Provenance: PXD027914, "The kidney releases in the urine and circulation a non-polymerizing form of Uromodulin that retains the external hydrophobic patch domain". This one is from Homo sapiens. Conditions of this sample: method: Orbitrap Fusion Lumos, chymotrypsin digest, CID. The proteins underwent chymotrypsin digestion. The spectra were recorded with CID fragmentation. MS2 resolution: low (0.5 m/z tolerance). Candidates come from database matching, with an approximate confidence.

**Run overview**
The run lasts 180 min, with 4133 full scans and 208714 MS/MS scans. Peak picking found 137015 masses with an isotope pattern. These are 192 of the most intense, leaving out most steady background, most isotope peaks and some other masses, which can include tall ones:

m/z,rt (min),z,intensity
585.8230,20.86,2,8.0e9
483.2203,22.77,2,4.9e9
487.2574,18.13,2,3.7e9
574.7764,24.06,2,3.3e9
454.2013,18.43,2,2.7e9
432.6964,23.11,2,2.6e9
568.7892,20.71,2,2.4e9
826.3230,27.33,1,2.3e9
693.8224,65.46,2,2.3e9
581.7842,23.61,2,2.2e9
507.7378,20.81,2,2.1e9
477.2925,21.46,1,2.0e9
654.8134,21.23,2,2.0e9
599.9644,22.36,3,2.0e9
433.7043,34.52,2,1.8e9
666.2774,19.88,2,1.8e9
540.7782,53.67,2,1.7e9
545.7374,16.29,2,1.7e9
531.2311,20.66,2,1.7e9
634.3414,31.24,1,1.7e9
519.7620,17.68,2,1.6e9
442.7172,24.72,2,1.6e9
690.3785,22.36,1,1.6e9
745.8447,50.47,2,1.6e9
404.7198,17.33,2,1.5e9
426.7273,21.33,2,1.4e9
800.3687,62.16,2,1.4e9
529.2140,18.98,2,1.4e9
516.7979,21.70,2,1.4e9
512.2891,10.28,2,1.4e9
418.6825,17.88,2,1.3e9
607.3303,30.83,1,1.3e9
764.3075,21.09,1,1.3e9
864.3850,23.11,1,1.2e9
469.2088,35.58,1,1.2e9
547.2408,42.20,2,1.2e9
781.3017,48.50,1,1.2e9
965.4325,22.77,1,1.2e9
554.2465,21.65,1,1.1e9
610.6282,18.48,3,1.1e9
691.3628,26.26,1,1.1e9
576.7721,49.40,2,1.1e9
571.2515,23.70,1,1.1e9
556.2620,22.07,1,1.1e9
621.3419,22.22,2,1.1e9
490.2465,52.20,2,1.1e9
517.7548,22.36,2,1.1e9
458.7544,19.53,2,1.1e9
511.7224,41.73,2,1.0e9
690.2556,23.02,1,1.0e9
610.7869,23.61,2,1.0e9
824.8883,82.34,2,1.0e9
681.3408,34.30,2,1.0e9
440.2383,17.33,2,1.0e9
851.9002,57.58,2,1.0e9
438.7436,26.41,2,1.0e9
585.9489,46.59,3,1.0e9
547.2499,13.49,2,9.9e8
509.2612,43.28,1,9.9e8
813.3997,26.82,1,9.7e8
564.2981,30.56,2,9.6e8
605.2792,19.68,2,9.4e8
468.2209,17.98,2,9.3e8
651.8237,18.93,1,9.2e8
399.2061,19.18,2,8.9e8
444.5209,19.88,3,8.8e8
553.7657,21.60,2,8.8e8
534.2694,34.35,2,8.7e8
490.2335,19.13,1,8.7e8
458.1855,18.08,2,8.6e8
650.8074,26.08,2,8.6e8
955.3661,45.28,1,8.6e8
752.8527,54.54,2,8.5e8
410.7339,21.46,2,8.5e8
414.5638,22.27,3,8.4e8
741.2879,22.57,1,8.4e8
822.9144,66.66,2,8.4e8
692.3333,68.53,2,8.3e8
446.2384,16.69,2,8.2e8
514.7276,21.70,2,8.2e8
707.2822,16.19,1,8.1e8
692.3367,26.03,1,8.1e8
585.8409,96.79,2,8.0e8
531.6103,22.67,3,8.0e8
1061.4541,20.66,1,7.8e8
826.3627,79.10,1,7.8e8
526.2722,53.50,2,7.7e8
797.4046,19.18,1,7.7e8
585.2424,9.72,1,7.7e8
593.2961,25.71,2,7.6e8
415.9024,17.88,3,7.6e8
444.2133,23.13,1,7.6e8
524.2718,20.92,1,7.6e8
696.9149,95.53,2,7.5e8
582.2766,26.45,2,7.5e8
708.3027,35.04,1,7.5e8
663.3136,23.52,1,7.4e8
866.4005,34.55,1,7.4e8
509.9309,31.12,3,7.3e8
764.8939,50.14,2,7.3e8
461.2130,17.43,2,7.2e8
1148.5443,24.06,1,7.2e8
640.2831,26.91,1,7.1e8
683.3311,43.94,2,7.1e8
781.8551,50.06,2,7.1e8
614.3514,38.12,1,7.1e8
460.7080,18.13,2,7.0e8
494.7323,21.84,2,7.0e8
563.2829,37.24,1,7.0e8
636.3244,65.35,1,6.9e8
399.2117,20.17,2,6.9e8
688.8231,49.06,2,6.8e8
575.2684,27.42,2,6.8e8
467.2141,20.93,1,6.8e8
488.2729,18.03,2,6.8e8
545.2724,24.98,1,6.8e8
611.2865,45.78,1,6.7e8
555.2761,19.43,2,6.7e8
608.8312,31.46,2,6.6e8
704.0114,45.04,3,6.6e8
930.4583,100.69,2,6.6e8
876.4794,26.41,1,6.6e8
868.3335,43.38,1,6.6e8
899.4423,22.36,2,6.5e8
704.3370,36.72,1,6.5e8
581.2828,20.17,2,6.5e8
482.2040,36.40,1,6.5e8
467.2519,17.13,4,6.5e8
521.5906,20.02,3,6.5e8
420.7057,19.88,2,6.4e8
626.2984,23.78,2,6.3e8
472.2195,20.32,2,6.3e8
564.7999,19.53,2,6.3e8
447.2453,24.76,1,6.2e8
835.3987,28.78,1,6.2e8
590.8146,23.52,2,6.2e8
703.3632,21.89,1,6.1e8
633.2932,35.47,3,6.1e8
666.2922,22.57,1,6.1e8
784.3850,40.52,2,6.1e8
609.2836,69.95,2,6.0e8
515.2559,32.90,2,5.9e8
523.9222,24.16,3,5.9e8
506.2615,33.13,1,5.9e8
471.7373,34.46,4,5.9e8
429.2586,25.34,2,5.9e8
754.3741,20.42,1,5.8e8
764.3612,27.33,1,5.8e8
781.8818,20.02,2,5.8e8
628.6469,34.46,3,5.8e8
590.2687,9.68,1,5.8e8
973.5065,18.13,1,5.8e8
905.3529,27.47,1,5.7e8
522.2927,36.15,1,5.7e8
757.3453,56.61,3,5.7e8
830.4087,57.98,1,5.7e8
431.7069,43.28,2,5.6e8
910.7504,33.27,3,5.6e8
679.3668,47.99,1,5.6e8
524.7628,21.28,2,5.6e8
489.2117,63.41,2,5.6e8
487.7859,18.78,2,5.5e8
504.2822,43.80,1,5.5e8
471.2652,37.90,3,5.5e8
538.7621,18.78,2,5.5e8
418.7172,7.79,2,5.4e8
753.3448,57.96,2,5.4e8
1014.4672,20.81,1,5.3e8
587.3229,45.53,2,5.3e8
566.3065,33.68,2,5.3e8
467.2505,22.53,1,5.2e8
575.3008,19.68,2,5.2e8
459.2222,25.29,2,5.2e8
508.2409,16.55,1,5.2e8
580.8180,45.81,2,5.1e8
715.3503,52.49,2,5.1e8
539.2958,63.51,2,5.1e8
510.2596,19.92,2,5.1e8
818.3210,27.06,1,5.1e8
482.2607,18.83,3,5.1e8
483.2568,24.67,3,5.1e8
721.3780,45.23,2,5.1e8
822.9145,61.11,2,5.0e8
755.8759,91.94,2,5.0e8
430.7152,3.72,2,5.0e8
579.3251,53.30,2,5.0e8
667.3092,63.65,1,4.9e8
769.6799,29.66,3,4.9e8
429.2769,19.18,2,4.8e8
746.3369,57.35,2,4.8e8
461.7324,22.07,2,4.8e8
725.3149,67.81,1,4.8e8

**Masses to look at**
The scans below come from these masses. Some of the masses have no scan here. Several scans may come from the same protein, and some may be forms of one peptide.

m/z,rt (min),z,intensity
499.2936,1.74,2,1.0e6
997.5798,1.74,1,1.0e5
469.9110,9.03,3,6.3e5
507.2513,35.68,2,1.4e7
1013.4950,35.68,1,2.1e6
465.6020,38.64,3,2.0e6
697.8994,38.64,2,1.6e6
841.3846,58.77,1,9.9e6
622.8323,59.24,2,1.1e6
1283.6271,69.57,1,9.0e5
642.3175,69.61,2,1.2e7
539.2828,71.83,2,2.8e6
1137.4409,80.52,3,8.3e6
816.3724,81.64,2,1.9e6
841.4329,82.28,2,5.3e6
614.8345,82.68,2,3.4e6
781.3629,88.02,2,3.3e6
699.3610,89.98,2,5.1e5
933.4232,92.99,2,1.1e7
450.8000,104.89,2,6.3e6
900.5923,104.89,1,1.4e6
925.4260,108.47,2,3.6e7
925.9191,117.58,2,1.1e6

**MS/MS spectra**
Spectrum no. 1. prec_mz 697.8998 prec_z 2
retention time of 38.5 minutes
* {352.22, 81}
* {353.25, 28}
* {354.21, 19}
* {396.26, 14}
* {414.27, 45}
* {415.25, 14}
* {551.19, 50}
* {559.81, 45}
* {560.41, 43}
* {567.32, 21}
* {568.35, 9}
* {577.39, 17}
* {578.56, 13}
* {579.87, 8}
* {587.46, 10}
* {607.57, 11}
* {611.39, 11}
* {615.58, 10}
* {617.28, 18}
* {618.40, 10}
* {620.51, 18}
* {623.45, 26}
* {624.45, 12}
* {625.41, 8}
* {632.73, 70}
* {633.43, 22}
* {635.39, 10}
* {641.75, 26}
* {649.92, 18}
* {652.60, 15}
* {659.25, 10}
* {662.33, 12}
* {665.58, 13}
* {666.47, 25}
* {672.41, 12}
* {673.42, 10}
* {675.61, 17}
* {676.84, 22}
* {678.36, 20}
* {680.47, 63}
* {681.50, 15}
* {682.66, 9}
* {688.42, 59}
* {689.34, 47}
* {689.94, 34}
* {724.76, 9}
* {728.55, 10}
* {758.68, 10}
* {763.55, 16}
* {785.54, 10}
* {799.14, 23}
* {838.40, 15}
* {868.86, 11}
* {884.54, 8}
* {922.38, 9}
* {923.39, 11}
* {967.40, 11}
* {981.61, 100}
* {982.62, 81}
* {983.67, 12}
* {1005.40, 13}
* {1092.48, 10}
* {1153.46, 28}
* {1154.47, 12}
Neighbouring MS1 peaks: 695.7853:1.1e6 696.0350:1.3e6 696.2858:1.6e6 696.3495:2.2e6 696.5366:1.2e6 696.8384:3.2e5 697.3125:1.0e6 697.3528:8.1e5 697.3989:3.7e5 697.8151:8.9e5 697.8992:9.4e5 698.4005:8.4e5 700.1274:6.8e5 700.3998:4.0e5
Interpretation: YLHPVLQRQQL
Reliability: very strong
Source protein: Beta-1,4-galactosyltransferase 1 (B4GALT1, P15291)
Matched peaks: 396.26 -> b3-H2O; 414.27 -> b3; 415.25 -> b3 M+1; 559.81 -> y9^2+; 672.41 -> y5; 688.42 -> parent-H2O^2+; 785.54 -> y6; 884.54 -> y7; 981.61 -> y8

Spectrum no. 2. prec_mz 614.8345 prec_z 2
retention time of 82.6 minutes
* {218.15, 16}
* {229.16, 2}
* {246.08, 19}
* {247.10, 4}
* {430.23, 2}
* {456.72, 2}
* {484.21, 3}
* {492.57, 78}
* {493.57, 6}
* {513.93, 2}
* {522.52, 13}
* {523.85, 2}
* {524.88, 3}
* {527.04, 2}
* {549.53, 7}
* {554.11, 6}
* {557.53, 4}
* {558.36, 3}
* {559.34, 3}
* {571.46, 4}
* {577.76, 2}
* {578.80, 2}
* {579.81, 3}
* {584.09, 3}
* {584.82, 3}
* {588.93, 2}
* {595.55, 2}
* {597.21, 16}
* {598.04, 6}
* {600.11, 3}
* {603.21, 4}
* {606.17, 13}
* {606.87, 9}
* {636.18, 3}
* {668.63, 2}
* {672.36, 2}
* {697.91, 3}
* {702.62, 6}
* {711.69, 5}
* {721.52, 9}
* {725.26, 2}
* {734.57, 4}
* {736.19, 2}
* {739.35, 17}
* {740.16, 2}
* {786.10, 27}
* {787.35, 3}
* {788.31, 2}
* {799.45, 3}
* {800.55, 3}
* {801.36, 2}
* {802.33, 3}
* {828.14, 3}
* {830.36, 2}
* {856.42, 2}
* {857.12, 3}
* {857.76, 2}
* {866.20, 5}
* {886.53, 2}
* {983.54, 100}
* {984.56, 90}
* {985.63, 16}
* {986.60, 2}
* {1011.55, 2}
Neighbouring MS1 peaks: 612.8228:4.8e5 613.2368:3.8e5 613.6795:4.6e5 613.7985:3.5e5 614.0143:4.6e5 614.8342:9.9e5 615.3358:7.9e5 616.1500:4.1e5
Interpretation: NMPVDLELVAK
Reliability: very strong
Source protein: Beta-1,4-galactosyltransferase 1 (B4GALT1, P15291)
Matched peaks: 218.15 -> y2 or a2; 229.16 -> b2-NH3; 246.08 -> b2; 430.23 -> y4; 492.57 -> y9^2+; 559.34 -> y5; 606.17 -> parent-H2O^2+; 787.35 -> y7; 799.45 -> b7; 983.54 -> y9; 1011.55 -> b9

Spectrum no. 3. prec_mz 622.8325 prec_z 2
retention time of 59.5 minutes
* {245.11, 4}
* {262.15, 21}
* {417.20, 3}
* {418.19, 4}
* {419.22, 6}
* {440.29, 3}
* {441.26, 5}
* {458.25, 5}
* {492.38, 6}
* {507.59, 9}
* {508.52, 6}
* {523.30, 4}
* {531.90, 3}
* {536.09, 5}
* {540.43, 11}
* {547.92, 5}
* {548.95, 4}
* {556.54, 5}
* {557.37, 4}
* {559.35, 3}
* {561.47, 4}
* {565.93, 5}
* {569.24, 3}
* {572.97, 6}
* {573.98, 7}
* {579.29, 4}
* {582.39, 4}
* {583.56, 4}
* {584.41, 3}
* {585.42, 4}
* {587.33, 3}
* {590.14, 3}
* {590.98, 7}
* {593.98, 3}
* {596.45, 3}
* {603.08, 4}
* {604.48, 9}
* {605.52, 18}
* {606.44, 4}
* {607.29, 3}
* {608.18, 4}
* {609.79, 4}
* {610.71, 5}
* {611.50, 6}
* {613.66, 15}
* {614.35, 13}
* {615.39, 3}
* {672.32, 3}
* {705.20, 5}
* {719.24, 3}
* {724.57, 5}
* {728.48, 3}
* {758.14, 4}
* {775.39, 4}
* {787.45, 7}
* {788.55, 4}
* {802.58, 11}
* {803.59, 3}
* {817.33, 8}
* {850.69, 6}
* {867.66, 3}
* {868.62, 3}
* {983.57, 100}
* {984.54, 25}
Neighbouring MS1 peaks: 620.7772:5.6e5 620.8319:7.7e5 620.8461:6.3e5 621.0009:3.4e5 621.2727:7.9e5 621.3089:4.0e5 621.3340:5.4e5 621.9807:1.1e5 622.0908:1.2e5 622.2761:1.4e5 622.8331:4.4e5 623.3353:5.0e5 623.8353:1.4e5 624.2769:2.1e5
Relative to scan 2, this peptide measures about 16.00 Da heavier. The peaks in common include scan 2's y5, y7 and y9. Moved by the same mass: that scan's b2 to 262.15.
Interpretation: NM[Oxidation]PVDLELVAK
Reliability: very strong
Source protein: Beta-1,4-galactosyltransferase 1 (B4GALT1, P15291)
Matched peaks: 245.11 -> b2-NH3; 262.15 -> b2; 440.29 -> b4-H2O; 441.26 -> b4-NH3; 458.25 -> b4; 559.35 -> y5; 613.66 -> parent-H2O^2+; 787.45 -> y7; 788.55 -> y7 M+1; 983.57 -> y9; 984.54 -> y9 M+1

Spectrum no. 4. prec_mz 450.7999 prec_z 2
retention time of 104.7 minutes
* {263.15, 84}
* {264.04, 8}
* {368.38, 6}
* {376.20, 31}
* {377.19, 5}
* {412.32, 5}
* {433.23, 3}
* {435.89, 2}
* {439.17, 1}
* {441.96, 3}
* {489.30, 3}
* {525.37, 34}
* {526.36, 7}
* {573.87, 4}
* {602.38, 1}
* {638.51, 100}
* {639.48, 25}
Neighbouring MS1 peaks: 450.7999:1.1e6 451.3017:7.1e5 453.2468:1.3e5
Interpretation: KVAIIIPF
Reliability: very strong
Source protein: Beta-1,4-galactosyltransferase 1 (B4GALT1, P15291) (or a close relative)
Matched peaks: 263.15 -> y2; 368.38 -> b7^2+; 376.20 -> y3; 377.19 -> y3 M+1; 412.32 -> b4; 441.96 -> parent-H2O^2+; 489.30 -> y4; 525.37 -> b5; 526.36 -> b5 M+1; 602.38 -> y5; 638.51 -> b6; 639.48 -> b6 M+1

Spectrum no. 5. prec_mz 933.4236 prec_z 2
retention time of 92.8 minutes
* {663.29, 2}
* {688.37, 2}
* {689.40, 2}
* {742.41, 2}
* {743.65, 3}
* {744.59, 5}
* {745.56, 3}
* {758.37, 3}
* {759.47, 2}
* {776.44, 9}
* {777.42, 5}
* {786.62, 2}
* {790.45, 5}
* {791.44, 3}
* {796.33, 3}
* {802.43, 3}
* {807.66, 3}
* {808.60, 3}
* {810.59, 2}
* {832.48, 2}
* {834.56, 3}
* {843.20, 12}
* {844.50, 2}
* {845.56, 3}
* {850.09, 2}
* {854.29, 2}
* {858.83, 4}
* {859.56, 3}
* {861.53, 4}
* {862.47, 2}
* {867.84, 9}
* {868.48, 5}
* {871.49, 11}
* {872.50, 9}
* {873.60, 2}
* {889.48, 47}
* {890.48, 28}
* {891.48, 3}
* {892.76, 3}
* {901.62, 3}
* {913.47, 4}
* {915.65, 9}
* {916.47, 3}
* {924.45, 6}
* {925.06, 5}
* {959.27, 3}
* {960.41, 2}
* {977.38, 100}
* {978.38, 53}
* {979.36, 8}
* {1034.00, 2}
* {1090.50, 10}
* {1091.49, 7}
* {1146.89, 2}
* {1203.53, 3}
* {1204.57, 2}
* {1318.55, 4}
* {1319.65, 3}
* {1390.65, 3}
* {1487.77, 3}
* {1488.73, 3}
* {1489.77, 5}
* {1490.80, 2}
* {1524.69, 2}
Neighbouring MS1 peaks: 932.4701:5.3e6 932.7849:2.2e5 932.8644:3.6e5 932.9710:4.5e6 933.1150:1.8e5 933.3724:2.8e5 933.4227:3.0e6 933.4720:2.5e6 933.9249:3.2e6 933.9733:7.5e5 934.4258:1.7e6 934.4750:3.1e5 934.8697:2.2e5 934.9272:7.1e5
Interpretation: VFSDVDLIPM[Oxidation]NDHNAY
Reliability: strong
Source protein: Beta-1,4-galactosyltransferase 1 (B4GALT1, P15291)
Matched peaks: 663.29 -> b6; 758.37 -> b7-H2O; 759.47 -> b7-H2O M+1; 776.44 -> b7; 777.42 -> b7 M+1; 843.20 -> b15^2+; 861.53 -> a8; 871.49 -> b8-H2O; 889.48 -> b8; 890.48 -> b8 M+1; 924.45 -> parent-H2O^2+; 977.38 -> y8; 978.38 -> y8 M+1; 1090.50 -> y9; 1091.49 -> y9 M+1; 1203.53 -> y10; 1204.57 -> y10 M+1; 1318.55 -> y11; 1319.65 -> y11 M+1

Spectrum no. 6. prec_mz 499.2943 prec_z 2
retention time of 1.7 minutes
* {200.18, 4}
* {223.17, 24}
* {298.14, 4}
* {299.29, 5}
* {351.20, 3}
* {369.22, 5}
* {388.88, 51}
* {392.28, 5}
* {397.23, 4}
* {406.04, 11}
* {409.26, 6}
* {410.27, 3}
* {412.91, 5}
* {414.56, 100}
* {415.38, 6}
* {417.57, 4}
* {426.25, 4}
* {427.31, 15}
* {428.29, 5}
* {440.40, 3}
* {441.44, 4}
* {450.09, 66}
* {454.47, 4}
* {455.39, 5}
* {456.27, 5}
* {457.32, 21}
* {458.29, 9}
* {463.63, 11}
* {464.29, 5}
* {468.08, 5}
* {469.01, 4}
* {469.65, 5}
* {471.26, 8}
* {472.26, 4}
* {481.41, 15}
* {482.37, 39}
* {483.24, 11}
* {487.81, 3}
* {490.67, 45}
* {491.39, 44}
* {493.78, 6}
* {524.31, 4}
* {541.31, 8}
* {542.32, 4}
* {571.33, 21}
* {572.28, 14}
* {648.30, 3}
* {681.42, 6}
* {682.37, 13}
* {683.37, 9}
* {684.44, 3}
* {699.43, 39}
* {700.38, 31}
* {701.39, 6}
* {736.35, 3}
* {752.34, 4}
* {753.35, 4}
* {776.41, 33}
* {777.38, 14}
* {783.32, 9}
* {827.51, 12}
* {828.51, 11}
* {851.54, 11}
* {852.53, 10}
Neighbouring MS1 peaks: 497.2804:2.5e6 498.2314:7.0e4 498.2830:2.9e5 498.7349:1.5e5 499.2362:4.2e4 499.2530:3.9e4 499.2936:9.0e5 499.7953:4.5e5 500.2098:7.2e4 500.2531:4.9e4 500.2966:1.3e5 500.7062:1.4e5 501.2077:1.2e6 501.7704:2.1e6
Interpretation: VAKQNPNVK
Reliability: very strong
Source protein: Beta-1,4-galactosyltransferase 1 (B4GALT1, P15291)
Matched peaks: 299.29 -> b3; 409.26 -> b4-H2O; 414.56 -> y7^2+; 427.31 -> b4; 428.29 -> b4 M+1; 450.09 -> y8^2+; 457.32 -> y4; 458.29 -> y4 M+1; 490.67 -> parent-H2O^2+; 524.31 -> b5-NH3; 541.31 -> b5; 542.32 -> b5 M+1; 571.33 -> y5; 681.42 -> y6-H2O; 682.37 -> y6-NH3; 699.43 -> y6; 827.51 -> y7; 851.54 -> b8

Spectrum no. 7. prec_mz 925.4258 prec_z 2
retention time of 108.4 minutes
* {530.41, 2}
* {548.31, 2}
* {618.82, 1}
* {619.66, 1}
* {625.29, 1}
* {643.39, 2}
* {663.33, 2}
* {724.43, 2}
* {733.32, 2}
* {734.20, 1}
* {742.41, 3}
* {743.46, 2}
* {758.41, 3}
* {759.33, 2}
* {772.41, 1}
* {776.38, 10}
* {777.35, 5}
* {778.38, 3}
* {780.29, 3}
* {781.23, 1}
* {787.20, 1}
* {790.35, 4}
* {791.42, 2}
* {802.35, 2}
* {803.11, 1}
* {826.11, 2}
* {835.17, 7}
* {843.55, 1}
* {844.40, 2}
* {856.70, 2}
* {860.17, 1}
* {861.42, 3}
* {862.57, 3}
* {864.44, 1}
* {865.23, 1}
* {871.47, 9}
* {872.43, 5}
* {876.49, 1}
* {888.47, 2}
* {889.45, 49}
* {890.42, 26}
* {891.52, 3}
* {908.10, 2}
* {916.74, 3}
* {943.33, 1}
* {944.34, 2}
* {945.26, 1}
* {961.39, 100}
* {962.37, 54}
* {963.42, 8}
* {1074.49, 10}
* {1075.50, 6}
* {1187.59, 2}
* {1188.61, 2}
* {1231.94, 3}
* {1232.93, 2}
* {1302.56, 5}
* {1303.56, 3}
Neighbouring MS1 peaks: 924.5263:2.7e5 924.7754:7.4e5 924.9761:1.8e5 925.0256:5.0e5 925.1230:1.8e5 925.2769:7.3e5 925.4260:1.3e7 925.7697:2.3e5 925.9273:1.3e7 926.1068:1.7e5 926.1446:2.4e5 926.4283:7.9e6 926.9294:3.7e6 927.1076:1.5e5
Relative to scan 5, the neutral mass is about 16.00 Da lighter. The peaks in common include that scan's b7 and b8. Shifted by that mass: scan 5's y8 to 961.39, y9 to 1074.49, y11 to 1302.56.
Interpretation: VFSDVDLIPMNDHNAY
Reliability: very strong
Source protein: Beta-1,4-galactosyltransferase 1 (B4GALT1, P15291)
Matched peaks: 758.41 -> b7-H2O; 759.33 -> b7-H2O M+1; 776.38 -> b7; 777.35 -> b7 M+1; 861.42 -> a8; 871.47 -> b8-H2O; 872.43 -> b8-H2O M+1; 889.45 -> b8; 890.42 -> b8 M+1; 944.34 -> y8-NH3; 945.26 -> y8-NH3 M+1; 961.39 -> y8; 962.37 -> y8 M+1; 1074.49 -> y9; 1075.50 -> y9 M+1; 1302.56 -> y11; 1303.56 -> y11 M+1

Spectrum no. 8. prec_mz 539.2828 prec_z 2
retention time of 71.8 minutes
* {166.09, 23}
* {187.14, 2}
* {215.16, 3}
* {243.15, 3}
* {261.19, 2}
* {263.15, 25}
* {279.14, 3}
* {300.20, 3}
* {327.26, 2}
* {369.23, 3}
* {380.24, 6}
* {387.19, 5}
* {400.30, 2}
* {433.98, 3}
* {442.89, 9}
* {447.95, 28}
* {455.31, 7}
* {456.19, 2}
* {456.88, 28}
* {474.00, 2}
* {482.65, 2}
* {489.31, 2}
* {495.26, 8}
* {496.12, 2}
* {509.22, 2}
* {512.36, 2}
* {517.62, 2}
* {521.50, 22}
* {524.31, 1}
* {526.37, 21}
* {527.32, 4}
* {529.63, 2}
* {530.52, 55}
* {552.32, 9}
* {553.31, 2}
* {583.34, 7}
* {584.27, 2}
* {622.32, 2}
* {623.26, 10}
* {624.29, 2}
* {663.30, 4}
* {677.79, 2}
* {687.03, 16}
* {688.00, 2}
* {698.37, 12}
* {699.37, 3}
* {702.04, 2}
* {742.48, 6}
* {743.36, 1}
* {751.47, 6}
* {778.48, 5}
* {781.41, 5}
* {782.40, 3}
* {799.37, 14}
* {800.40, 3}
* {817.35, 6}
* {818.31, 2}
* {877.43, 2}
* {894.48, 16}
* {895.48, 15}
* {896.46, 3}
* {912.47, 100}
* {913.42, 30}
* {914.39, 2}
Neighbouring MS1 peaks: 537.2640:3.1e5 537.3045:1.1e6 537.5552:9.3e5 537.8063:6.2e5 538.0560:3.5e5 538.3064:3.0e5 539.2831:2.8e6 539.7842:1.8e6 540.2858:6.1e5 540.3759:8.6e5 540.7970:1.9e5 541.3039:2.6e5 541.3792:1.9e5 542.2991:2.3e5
Interpretation: VINQAGDTIF
Reliability: very strong
Source protein: Beta-1,4-galactosyltransferase 1 (B4GALT1, P15291)
Matched peaks: 166.09 -> y1; 261.19 -> y2-H2O; 279.14 -> y2; 327.26 -> b3; 380.24 -> y3; 455.31 -> b4; 456.19 -> b4 M+1; 495.26 -> y4; 496.12 -> y4 M+1; 509.22 -> b5-NH3; 526.37 -> b5; 527.32 -> b5 M+1; 530.52 -> parent-H2O^2+; 552.32 -> y5; 553.31 -> y5 M+1; 583.34 -> b6; 584.27 -> b6 M+1; 623.26 -> y6; 624.29 -> y6 M+1; 698.37 -> b7; 699.37 -> b7 M+1; 751.47 -> y7; 781.41 -> b8-H2O; 799.37 -> b8; 800.40 -> b8 M+1; 894.48 -> b9-H2O; 912.47 -> b9; 913.42 -> b9 M+1

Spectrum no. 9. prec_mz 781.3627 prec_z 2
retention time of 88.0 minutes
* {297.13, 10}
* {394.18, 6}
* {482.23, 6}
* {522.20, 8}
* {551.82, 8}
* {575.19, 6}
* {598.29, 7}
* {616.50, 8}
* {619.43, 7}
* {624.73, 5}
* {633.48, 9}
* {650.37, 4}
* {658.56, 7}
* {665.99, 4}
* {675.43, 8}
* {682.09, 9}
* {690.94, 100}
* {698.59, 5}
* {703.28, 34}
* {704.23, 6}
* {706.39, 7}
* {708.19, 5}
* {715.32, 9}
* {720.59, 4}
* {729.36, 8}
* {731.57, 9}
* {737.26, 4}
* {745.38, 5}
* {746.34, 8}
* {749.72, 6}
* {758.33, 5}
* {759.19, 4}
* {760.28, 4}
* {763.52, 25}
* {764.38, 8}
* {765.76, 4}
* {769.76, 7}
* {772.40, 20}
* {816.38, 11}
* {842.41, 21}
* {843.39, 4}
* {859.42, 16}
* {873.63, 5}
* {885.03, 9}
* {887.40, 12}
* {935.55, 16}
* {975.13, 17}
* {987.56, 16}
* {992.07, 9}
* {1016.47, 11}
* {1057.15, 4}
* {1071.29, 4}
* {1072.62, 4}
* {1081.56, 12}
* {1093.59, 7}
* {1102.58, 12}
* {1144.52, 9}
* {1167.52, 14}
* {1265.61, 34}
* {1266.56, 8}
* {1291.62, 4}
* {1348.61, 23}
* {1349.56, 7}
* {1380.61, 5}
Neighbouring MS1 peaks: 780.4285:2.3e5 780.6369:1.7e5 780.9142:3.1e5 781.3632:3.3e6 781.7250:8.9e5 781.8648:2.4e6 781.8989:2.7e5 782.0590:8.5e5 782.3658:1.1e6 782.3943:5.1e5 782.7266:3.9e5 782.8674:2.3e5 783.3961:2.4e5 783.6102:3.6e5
Interpretation: NVGFQEALKDYDY
Reliability: very strong
Source protein: Beta-1,4-galactosyltransferase 1 (B4GALT1, P15291)
Matched peaks: 297.13 -> y2; 551.82 -> b10^2+; 575.19 -> y4; 633.48 -> b11^2+; 690.94 -> b12^2+; 703.28 -> y5; 704.23 -> y5 M+1; 715.32 -> y12-H2O^2+; 729.36 -> b7-NH3; 746.34 -> b7; 772.40 -> parent-H2O^2+; 816.38 -> y6; 842.41 -> b8-NH3; 843.39 -> b8-NH3 M+1; 859.42 -> b8; 887.40 -> y7; 987.56 -> b9; 1016.47 -> y8; 1102.58 -> b10; 1144.52 -> y9; 1265.61 -> b11; 1266.56 -> b11 M+1; 1291.62 -> y10; 1348.61 -> y11; 1349.56 -> y11 M+1; 1380.61 -> b12

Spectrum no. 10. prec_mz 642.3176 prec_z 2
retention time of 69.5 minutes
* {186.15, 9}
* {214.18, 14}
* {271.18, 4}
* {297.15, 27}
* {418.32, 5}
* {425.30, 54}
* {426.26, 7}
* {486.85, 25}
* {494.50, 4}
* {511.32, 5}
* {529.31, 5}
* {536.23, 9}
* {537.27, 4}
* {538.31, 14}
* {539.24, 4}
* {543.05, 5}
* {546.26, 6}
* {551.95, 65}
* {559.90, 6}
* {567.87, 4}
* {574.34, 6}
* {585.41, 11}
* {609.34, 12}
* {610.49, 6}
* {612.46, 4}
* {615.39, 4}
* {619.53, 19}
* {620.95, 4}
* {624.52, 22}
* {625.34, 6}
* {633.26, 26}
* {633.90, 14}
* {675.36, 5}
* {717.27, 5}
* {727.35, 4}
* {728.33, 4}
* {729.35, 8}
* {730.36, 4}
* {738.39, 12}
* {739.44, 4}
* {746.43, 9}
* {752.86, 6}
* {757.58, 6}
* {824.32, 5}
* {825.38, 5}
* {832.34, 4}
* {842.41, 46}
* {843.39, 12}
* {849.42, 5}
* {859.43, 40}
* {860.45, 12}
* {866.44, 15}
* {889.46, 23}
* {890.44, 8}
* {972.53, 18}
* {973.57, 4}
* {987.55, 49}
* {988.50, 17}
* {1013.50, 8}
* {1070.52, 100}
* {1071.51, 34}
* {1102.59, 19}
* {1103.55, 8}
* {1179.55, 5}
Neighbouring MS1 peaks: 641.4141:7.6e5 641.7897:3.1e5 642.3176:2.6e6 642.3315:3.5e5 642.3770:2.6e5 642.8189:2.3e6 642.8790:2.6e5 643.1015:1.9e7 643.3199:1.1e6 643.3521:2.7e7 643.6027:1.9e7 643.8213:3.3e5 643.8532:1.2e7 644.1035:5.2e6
Relative to scan 9, this peptide measures about 278.09 Da lighter. The peaks in common include scan 9's b7, b8, b9, b10, b10^2+ and y2. Shifted by that mass: that scan's y5 to 425.30 (y3 here), y6 to 538.31 (y4 here), y7 to 609.34 (y5 here), y8 to 738.39 (y6 here), y9 to 866.44 (y7 here).
Interpretation: NVGFQEALKDY
Reliability: very strong
Source protein: Beta-1,4-galactosyltransferase 1 (B4GALT1, P15291)
Matched peaks: 186.15 -> a2; 214.18 -> b2; 271.18 -> b3; 297.15 -> y2; 418.32 -> b4; 425.30 -> y3; 426.26 -> y3 M+1; 529.31 -> b5-NH3; 536.23 -> y9^2+; 538.31 -> y4; 539.24 -> y4 M+1; 546.26 -> b5; 551.95 -> b10^2+; 585.41 -> y10^2+; 609.34 -> y5; 633.26 -> parent-H2O^2+; 675.36 -> b6; 728.33 -> b7-H2O; 729.35 -> b7-NH3; 730.36 -> b7-NH3 M+1; 738.39 -> y6; 739.44 -> y6 M+1; 746.43 -> b7; 842.41 -> b8-NH3; 843.39 -> b8-NH3 M+1; 849.42 -> y7-NH3; 859.43 -> b8; 860.45 -> b8 M+1; 866.44 -> y7; 987.55 -> b9; 988.50 -> b9 M+1; 1013.50 -> y8; 1070.52 -> y9; 1071.51 -> y9 M+1; 1102.59 -> b10; 1103.55 -> b10 M+1

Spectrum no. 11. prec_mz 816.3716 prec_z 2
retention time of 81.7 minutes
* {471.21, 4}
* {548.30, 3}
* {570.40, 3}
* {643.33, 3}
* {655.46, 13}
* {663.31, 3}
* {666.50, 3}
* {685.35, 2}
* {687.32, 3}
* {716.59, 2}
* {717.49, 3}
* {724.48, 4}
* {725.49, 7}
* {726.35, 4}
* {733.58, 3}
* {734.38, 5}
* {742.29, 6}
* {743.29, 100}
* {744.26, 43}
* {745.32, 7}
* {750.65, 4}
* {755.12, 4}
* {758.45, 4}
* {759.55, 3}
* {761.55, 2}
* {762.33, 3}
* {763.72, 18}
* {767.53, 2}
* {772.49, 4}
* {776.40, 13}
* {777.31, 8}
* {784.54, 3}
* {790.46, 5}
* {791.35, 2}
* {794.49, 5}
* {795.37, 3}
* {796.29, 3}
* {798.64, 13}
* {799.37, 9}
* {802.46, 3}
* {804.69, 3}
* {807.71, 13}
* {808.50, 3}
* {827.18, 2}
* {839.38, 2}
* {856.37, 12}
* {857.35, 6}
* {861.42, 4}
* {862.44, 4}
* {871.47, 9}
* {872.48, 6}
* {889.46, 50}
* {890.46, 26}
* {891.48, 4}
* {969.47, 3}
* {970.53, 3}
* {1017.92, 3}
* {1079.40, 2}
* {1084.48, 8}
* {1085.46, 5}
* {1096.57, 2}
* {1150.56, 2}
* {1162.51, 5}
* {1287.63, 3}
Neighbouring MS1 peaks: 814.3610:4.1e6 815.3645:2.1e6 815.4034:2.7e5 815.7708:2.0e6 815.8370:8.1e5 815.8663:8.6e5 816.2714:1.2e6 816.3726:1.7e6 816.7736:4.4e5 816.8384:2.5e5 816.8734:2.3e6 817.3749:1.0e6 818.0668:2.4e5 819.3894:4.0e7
Against scan 5, the neutral mass is about 234.10 Da lighter. Shared peaks include scan 5's b6, b7 and b8. Shifted by that mass: that scan's y8 to 743.29 (y6 here), y9 to 856.37 (y7 here), y10 to 969.47 (y8 here), y11 to 1084.48 (y9 here).
Interpretation: VFSDVDLIPM[Oxidation]NDHN
Reliability: strong
Source protein: Beta-1,4-galactosyltransferase 1 (B4GALT1, P15291)
Matched peaks: 548.30 -> b5; 663.31 -> b6; 743.29 -> y6; 744.26 -> y6 M+1; 776.40 -> b7; 777.31 -> b7 M+1; 807.71 -> parent-H2O^2+; 839.38 -> y7-NH3; 856.37 -> y7; 857.35 -> y7 M+1; 871.47 -> b8-H2O; 872.48 -> b8-H2O M+1; 889.46 -> b8; 890.46 -> b8 M+1; 969.47 -> y8; 1084.48 -> y9; 1085.46 -> y9 M+1

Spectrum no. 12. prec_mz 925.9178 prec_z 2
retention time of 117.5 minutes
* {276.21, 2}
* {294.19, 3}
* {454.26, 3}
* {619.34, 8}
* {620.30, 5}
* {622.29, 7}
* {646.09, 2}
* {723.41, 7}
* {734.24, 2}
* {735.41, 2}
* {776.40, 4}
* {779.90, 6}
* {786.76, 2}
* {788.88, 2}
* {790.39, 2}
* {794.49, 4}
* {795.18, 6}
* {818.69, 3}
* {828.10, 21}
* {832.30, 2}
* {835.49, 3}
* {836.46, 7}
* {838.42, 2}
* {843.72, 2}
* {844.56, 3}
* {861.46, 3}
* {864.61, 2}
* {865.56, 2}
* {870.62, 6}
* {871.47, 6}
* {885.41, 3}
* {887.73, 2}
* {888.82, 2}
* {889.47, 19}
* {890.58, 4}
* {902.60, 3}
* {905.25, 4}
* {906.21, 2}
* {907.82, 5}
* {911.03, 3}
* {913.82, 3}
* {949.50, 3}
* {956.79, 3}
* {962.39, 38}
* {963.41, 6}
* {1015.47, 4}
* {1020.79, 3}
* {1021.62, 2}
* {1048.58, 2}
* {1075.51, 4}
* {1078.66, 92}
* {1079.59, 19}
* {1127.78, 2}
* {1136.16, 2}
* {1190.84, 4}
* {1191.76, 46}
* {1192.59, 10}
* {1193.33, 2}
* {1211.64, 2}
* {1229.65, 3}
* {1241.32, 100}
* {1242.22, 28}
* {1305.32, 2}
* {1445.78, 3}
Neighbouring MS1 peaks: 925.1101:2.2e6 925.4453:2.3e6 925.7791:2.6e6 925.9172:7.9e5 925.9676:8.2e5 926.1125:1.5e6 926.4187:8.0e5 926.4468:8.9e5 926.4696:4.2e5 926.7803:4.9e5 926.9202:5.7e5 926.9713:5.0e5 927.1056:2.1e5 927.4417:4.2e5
Interpretation: VFSDVDLIPMNDHN[Deamidated]AY
Reliability: weak
Next best: VFSDVDLIPMN[Deamidated]DHNAY (weak)
Same sequence; the site is what is uncertain.
Source protein: Beta-1,4-galactosyltransferase 1 (B4GALT1, P15291)
Matched peaks (best match): 734.24 -> y6; 776.40 -> b7; 861.46 -> a8; 871.47 -> b8-H2O; 889.47 -> b8; 890.58 -> b8 M+1; 962.39 -> y8; 963.41 -> y8 M+1; 1075.51 -> y9

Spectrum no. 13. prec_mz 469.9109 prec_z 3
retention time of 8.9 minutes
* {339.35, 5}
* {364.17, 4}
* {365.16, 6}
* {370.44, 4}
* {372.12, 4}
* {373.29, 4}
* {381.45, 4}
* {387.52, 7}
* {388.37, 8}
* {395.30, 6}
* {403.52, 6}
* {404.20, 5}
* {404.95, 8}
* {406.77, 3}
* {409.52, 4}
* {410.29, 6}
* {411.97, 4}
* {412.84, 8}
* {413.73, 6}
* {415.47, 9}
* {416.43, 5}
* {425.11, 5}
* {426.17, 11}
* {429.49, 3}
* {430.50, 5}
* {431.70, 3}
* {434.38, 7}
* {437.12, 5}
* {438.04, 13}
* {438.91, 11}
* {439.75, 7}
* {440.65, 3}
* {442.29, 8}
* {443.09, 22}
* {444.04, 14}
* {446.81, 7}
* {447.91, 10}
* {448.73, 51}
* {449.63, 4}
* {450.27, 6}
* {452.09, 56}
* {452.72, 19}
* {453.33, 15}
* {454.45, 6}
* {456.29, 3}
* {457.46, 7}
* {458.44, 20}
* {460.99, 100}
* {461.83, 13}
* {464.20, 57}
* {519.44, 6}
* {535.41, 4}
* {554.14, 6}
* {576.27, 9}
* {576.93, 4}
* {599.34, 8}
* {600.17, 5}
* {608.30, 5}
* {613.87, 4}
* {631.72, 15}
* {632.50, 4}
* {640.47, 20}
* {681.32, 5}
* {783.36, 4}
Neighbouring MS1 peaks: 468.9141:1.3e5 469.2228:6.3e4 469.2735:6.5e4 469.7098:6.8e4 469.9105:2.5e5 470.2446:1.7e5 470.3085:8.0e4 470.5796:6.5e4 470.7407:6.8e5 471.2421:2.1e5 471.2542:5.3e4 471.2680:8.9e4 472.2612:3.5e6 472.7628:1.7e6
Interpretation: KQNPNVKM[Oxidation]GGRY
Reliability: very strong
Source protein: Beta-1,4-galactosyltransferase 1 (B4GALT1, P15291)
Matched peaks: 395.30 -> y3; 452.09 -> y4; 464.20 -> parent-H2O^3+; 576.27 -> y10^2+; 599.34 -> y5; 640.47 -> y11^2+

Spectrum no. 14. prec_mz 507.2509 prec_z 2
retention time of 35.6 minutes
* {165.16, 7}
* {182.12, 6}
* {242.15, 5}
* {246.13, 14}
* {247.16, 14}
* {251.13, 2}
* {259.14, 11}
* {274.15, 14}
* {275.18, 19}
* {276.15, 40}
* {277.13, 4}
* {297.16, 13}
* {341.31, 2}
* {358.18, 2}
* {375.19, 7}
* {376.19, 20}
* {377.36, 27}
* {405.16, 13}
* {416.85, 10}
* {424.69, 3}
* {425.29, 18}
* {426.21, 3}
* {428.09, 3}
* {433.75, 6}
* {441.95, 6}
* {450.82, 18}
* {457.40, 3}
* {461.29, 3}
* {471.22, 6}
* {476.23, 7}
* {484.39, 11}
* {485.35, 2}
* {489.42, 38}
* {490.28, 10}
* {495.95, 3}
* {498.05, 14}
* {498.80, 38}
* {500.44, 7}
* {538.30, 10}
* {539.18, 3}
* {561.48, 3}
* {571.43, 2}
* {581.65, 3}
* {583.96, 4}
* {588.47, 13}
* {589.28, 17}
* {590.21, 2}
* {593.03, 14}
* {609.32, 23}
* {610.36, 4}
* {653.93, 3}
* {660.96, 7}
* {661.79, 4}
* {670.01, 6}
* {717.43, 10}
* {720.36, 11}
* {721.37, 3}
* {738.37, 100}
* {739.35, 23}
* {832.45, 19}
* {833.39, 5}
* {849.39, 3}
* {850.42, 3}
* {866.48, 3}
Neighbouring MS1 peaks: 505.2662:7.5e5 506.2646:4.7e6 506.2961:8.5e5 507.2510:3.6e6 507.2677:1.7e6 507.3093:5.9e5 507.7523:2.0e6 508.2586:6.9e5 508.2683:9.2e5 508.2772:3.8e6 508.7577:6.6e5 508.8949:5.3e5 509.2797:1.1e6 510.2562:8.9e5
Compared with scan 10, the neutral mass is about 270.13 Da lighter. Recurring here: scan 10's y2, y3, y4, y5, y6 and y7. Moved by the same mass: scan 10's b5 to 276.15 (b2 here), b6 to 405.16 (b3 here), b7 to 476.23 (b4 here), b8 to 589.28 (b5 here), b9 to 717.43 (b6 here).
Interpretation: FQEALKDY
Reliability: very strong
Source protein: Beta-1,4-galactosyltransferase 1 (B4GALT1, P15291)
Matched peaks: 182.12 -> y1; 259.14 -> b2-NH3; 276.15 -> b2; 297.16 -> y2; 405.16 -> b3; 416.85 -> b7^2+; 425.29 -> y3; 426.21 -> y3 M+1; 433.75 -> y7^2+; 476.23 -> b4; 538.30 -> y4; 539.18 -> y4 M+1; 589.28 -> b5; 590.21 -> b5 M+1; 609.32 -> y5; 610.36 -> y5 M+1; 717.43 -> b6; 720.36 -> y6-H2O; 738.37 -> y6; 739.35 -> y6 M+1; 832.45 -> b7; 833.39 -> b7 M+1; 849.39 -> y7-NH3; 866.48 -> y7

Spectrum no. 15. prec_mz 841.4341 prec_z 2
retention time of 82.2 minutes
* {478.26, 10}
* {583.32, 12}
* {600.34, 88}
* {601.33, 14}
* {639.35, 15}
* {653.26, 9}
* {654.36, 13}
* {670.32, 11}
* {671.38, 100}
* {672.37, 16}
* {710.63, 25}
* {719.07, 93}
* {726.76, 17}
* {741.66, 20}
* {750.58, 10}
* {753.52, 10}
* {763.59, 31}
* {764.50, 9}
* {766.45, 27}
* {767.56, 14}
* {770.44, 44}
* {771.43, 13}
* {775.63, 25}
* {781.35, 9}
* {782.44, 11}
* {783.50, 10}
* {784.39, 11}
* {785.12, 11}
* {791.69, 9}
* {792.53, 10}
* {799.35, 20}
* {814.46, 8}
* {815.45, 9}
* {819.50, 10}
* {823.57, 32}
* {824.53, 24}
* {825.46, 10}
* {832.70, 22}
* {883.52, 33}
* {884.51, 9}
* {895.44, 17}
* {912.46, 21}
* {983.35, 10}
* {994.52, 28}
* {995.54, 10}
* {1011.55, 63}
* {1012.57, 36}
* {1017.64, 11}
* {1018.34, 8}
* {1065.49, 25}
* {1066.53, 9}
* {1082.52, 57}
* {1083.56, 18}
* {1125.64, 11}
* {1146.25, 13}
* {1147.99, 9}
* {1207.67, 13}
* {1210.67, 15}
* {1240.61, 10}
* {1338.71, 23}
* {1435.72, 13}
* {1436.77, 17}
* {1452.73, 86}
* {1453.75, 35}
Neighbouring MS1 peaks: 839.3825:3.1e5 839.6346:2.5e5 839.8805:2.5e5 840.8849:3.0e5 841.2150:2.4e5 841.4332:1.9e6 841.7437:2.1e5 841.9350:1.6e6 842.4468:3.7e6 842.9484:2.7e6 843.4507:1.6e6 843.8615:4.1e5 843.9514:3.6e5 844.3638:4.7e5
Against scan 2, the neutral mass is about 453.20 Da heavier. Shared peaks include that scan's b7 and b9. Moved by the same mass, divided by the ion's charge: scan 2's y4 to 883.52 (y8 here), y5 to 1012.57 (y9 here), y7 to 1240.61 (y11 here), y9 to 1436.77 (y13 here), y9^2+ to 719.07 (y13^2+ here).
Interpretation: NMPVDLELVAKQNPN
Reliability: very strong
Source protein: Beta-1,4-galactosyltransferase 1 (B4GALT1, P15291)
Matched peaks: 583.32 -> y5-NH3; 600.34 -> y5; 601.33 -> y5 M+1; 653.26 -> b6-NH3; 654.36 -> y6-NH3; 670.32 -> b6; 671.38 -> y6; 672.37 -> y6 M+1; 719.07 -> y13^2+; 770.44 -> y7; 771.43 -> y7 M+1; 775.63 -> b14^2+ or y14-H2O^2+; 781.35 -> b7-H2O; 782.44 -> b7-NH3; 784.39 -> y14^2+; 799.35 -> b7; 832.70 -> parent-H2O^2+; 883.52 -> y8; 884.51 -> y8 M+1; 895.44 -> b8-NH3; 912.46 -> b8; 994.52 -> b9-NH3 or y9-H2O; 1011.55 -> b9; 1012.57 -> y9; 1065.49 -> b10-NH3; 1066.53 -> b10-NH3 M+1; 1082.52 -> b10; 1083.56 -> b10 M+1; 1125.64 -> y10; 1210.67 -> b11; 1240.61 -> y11; 1338.71 -> b12; 1435.72 -> b13-NH3; 1436.77 -> y13; 1452.73 -> b13; 1453.75 -> b13 M+1

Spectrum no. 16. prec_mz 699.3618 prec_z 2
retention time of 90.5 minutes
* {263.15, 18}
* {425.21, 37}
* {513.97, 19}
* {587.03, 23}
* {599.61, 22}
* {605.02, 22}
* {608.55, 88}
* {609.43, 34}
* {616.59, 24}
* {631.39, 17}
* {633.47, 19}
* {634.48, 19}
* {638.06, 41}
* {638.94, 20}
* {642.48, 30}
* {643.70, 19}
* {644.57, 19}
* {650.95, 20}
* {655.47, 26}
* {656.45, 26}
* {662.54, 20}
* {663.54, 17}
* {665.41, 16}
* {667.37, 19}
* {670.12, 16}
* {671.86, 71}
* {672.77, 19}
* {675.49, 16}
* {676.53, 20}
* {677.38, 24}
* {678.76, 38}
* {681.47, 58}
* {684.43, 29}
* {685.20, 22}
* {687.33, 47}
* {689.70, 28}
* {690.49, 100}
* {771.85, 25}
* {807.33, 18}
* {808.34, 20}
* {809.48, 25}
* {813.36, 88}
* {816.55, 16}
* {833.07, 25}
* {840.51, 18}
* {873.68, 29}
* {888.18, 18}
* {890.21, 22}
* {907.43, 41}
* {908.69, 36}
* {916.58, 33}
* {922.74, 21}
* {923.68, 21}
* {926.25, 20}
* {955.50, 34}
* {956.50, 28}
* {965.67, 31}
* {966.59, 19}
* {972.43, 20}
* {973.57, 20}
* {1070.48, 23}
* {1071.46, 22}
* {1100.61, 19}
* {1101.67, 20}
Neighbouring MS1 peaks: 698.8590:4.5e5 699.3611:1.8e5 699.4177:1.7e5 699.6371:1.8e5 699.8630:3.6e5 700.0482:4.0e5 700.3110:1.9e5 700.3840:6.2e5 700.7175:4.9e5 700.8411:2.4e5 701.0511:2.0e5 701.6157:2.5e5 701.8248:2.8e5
Interpretation: LNVGFQEALKDY isolated at M+1
Reliability: strong
Source protein: Beta-1,4-galactosyltransferase 1 (B4GALT1, P15291)
Matched peaks: 425.21 -> y3; 608.55 -> b11^2+; 642.48 -> y11^2+ or b6-NH3; 972.43 -> b9; 1070.48 -> y9; 1100.61 -> b10

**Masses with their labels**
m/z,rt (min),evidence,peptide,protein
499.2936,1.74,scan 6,VAKQNPNVK,B4GALT1
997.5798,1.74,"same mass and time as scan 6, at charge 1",VAKQNPNVK,B4GALT1
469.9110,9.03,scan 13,KQNPNVKM[Oxidation]GGRY,B4GALT1
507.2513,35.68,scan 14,FQEALKDY,B4GALT1
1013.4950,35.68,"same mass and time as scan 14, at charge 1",FQEALKDY,B4GALT1
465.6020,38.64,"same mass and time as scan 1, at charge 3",YLHPVLQRQQL,B4GALT1
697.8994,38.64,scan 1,YLHPVLQRQQL,B4GALT1
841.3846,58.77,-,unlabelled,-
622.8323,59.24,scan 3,NM[Oxidation]PVDLELVAK,B4GALT1
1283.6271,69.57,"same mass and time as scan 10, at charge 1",NVGFQEALKDY,B4GALT1
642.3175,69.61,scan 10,NVGFQEALKDY,B4GALT1
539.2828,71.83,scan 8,VINQAGDTIF,B4GALT1
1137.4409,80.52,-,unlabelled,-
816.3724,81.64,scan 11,VFSDVDLIPM[Oxidation]NDHN,B4GALT1
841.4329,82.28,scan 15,NMPVDLELVAKQNPN,B4GALT1
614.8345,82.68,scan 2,NMPVDLELVAK,B4GALT1
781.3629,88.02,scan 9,NVGFQEALKDYDY,B4GALT1
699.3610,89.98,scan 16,LNVGFQEALKDY isolated at M+1,B4GALT1
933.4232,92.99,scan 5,VFSDVDLIPM[Oxidation]NDHNAY,B4GALT1
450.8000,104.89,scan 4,KVAIIIPF,B4GALT1 (or a close relative)
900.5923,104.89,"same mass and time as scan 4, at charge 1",KVAIIIPF,B4GALT1 (or a close relative)
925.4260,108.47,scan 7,VFSDVDLIPMNDHNAY,B4GALT1
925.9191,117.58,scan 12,VFSDVDLIPMNDHN[Deamidated]AY (site uncertain),B4GALT1

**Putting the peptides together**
- Scans 1, 2, 3, 4, 5, 6, 7, 8, 9, 10, 11, 12, 13, 14, 15 and 16: 13 peptides of Beta-1,4-galactosyltransferase 1 (B4GALT1, P15291). These scans cover residues 146-167, 177-184, 197-207, 213-222, 228-241 and 245-260 of its 398 residues. 1 of the peptides could also come from a close relative.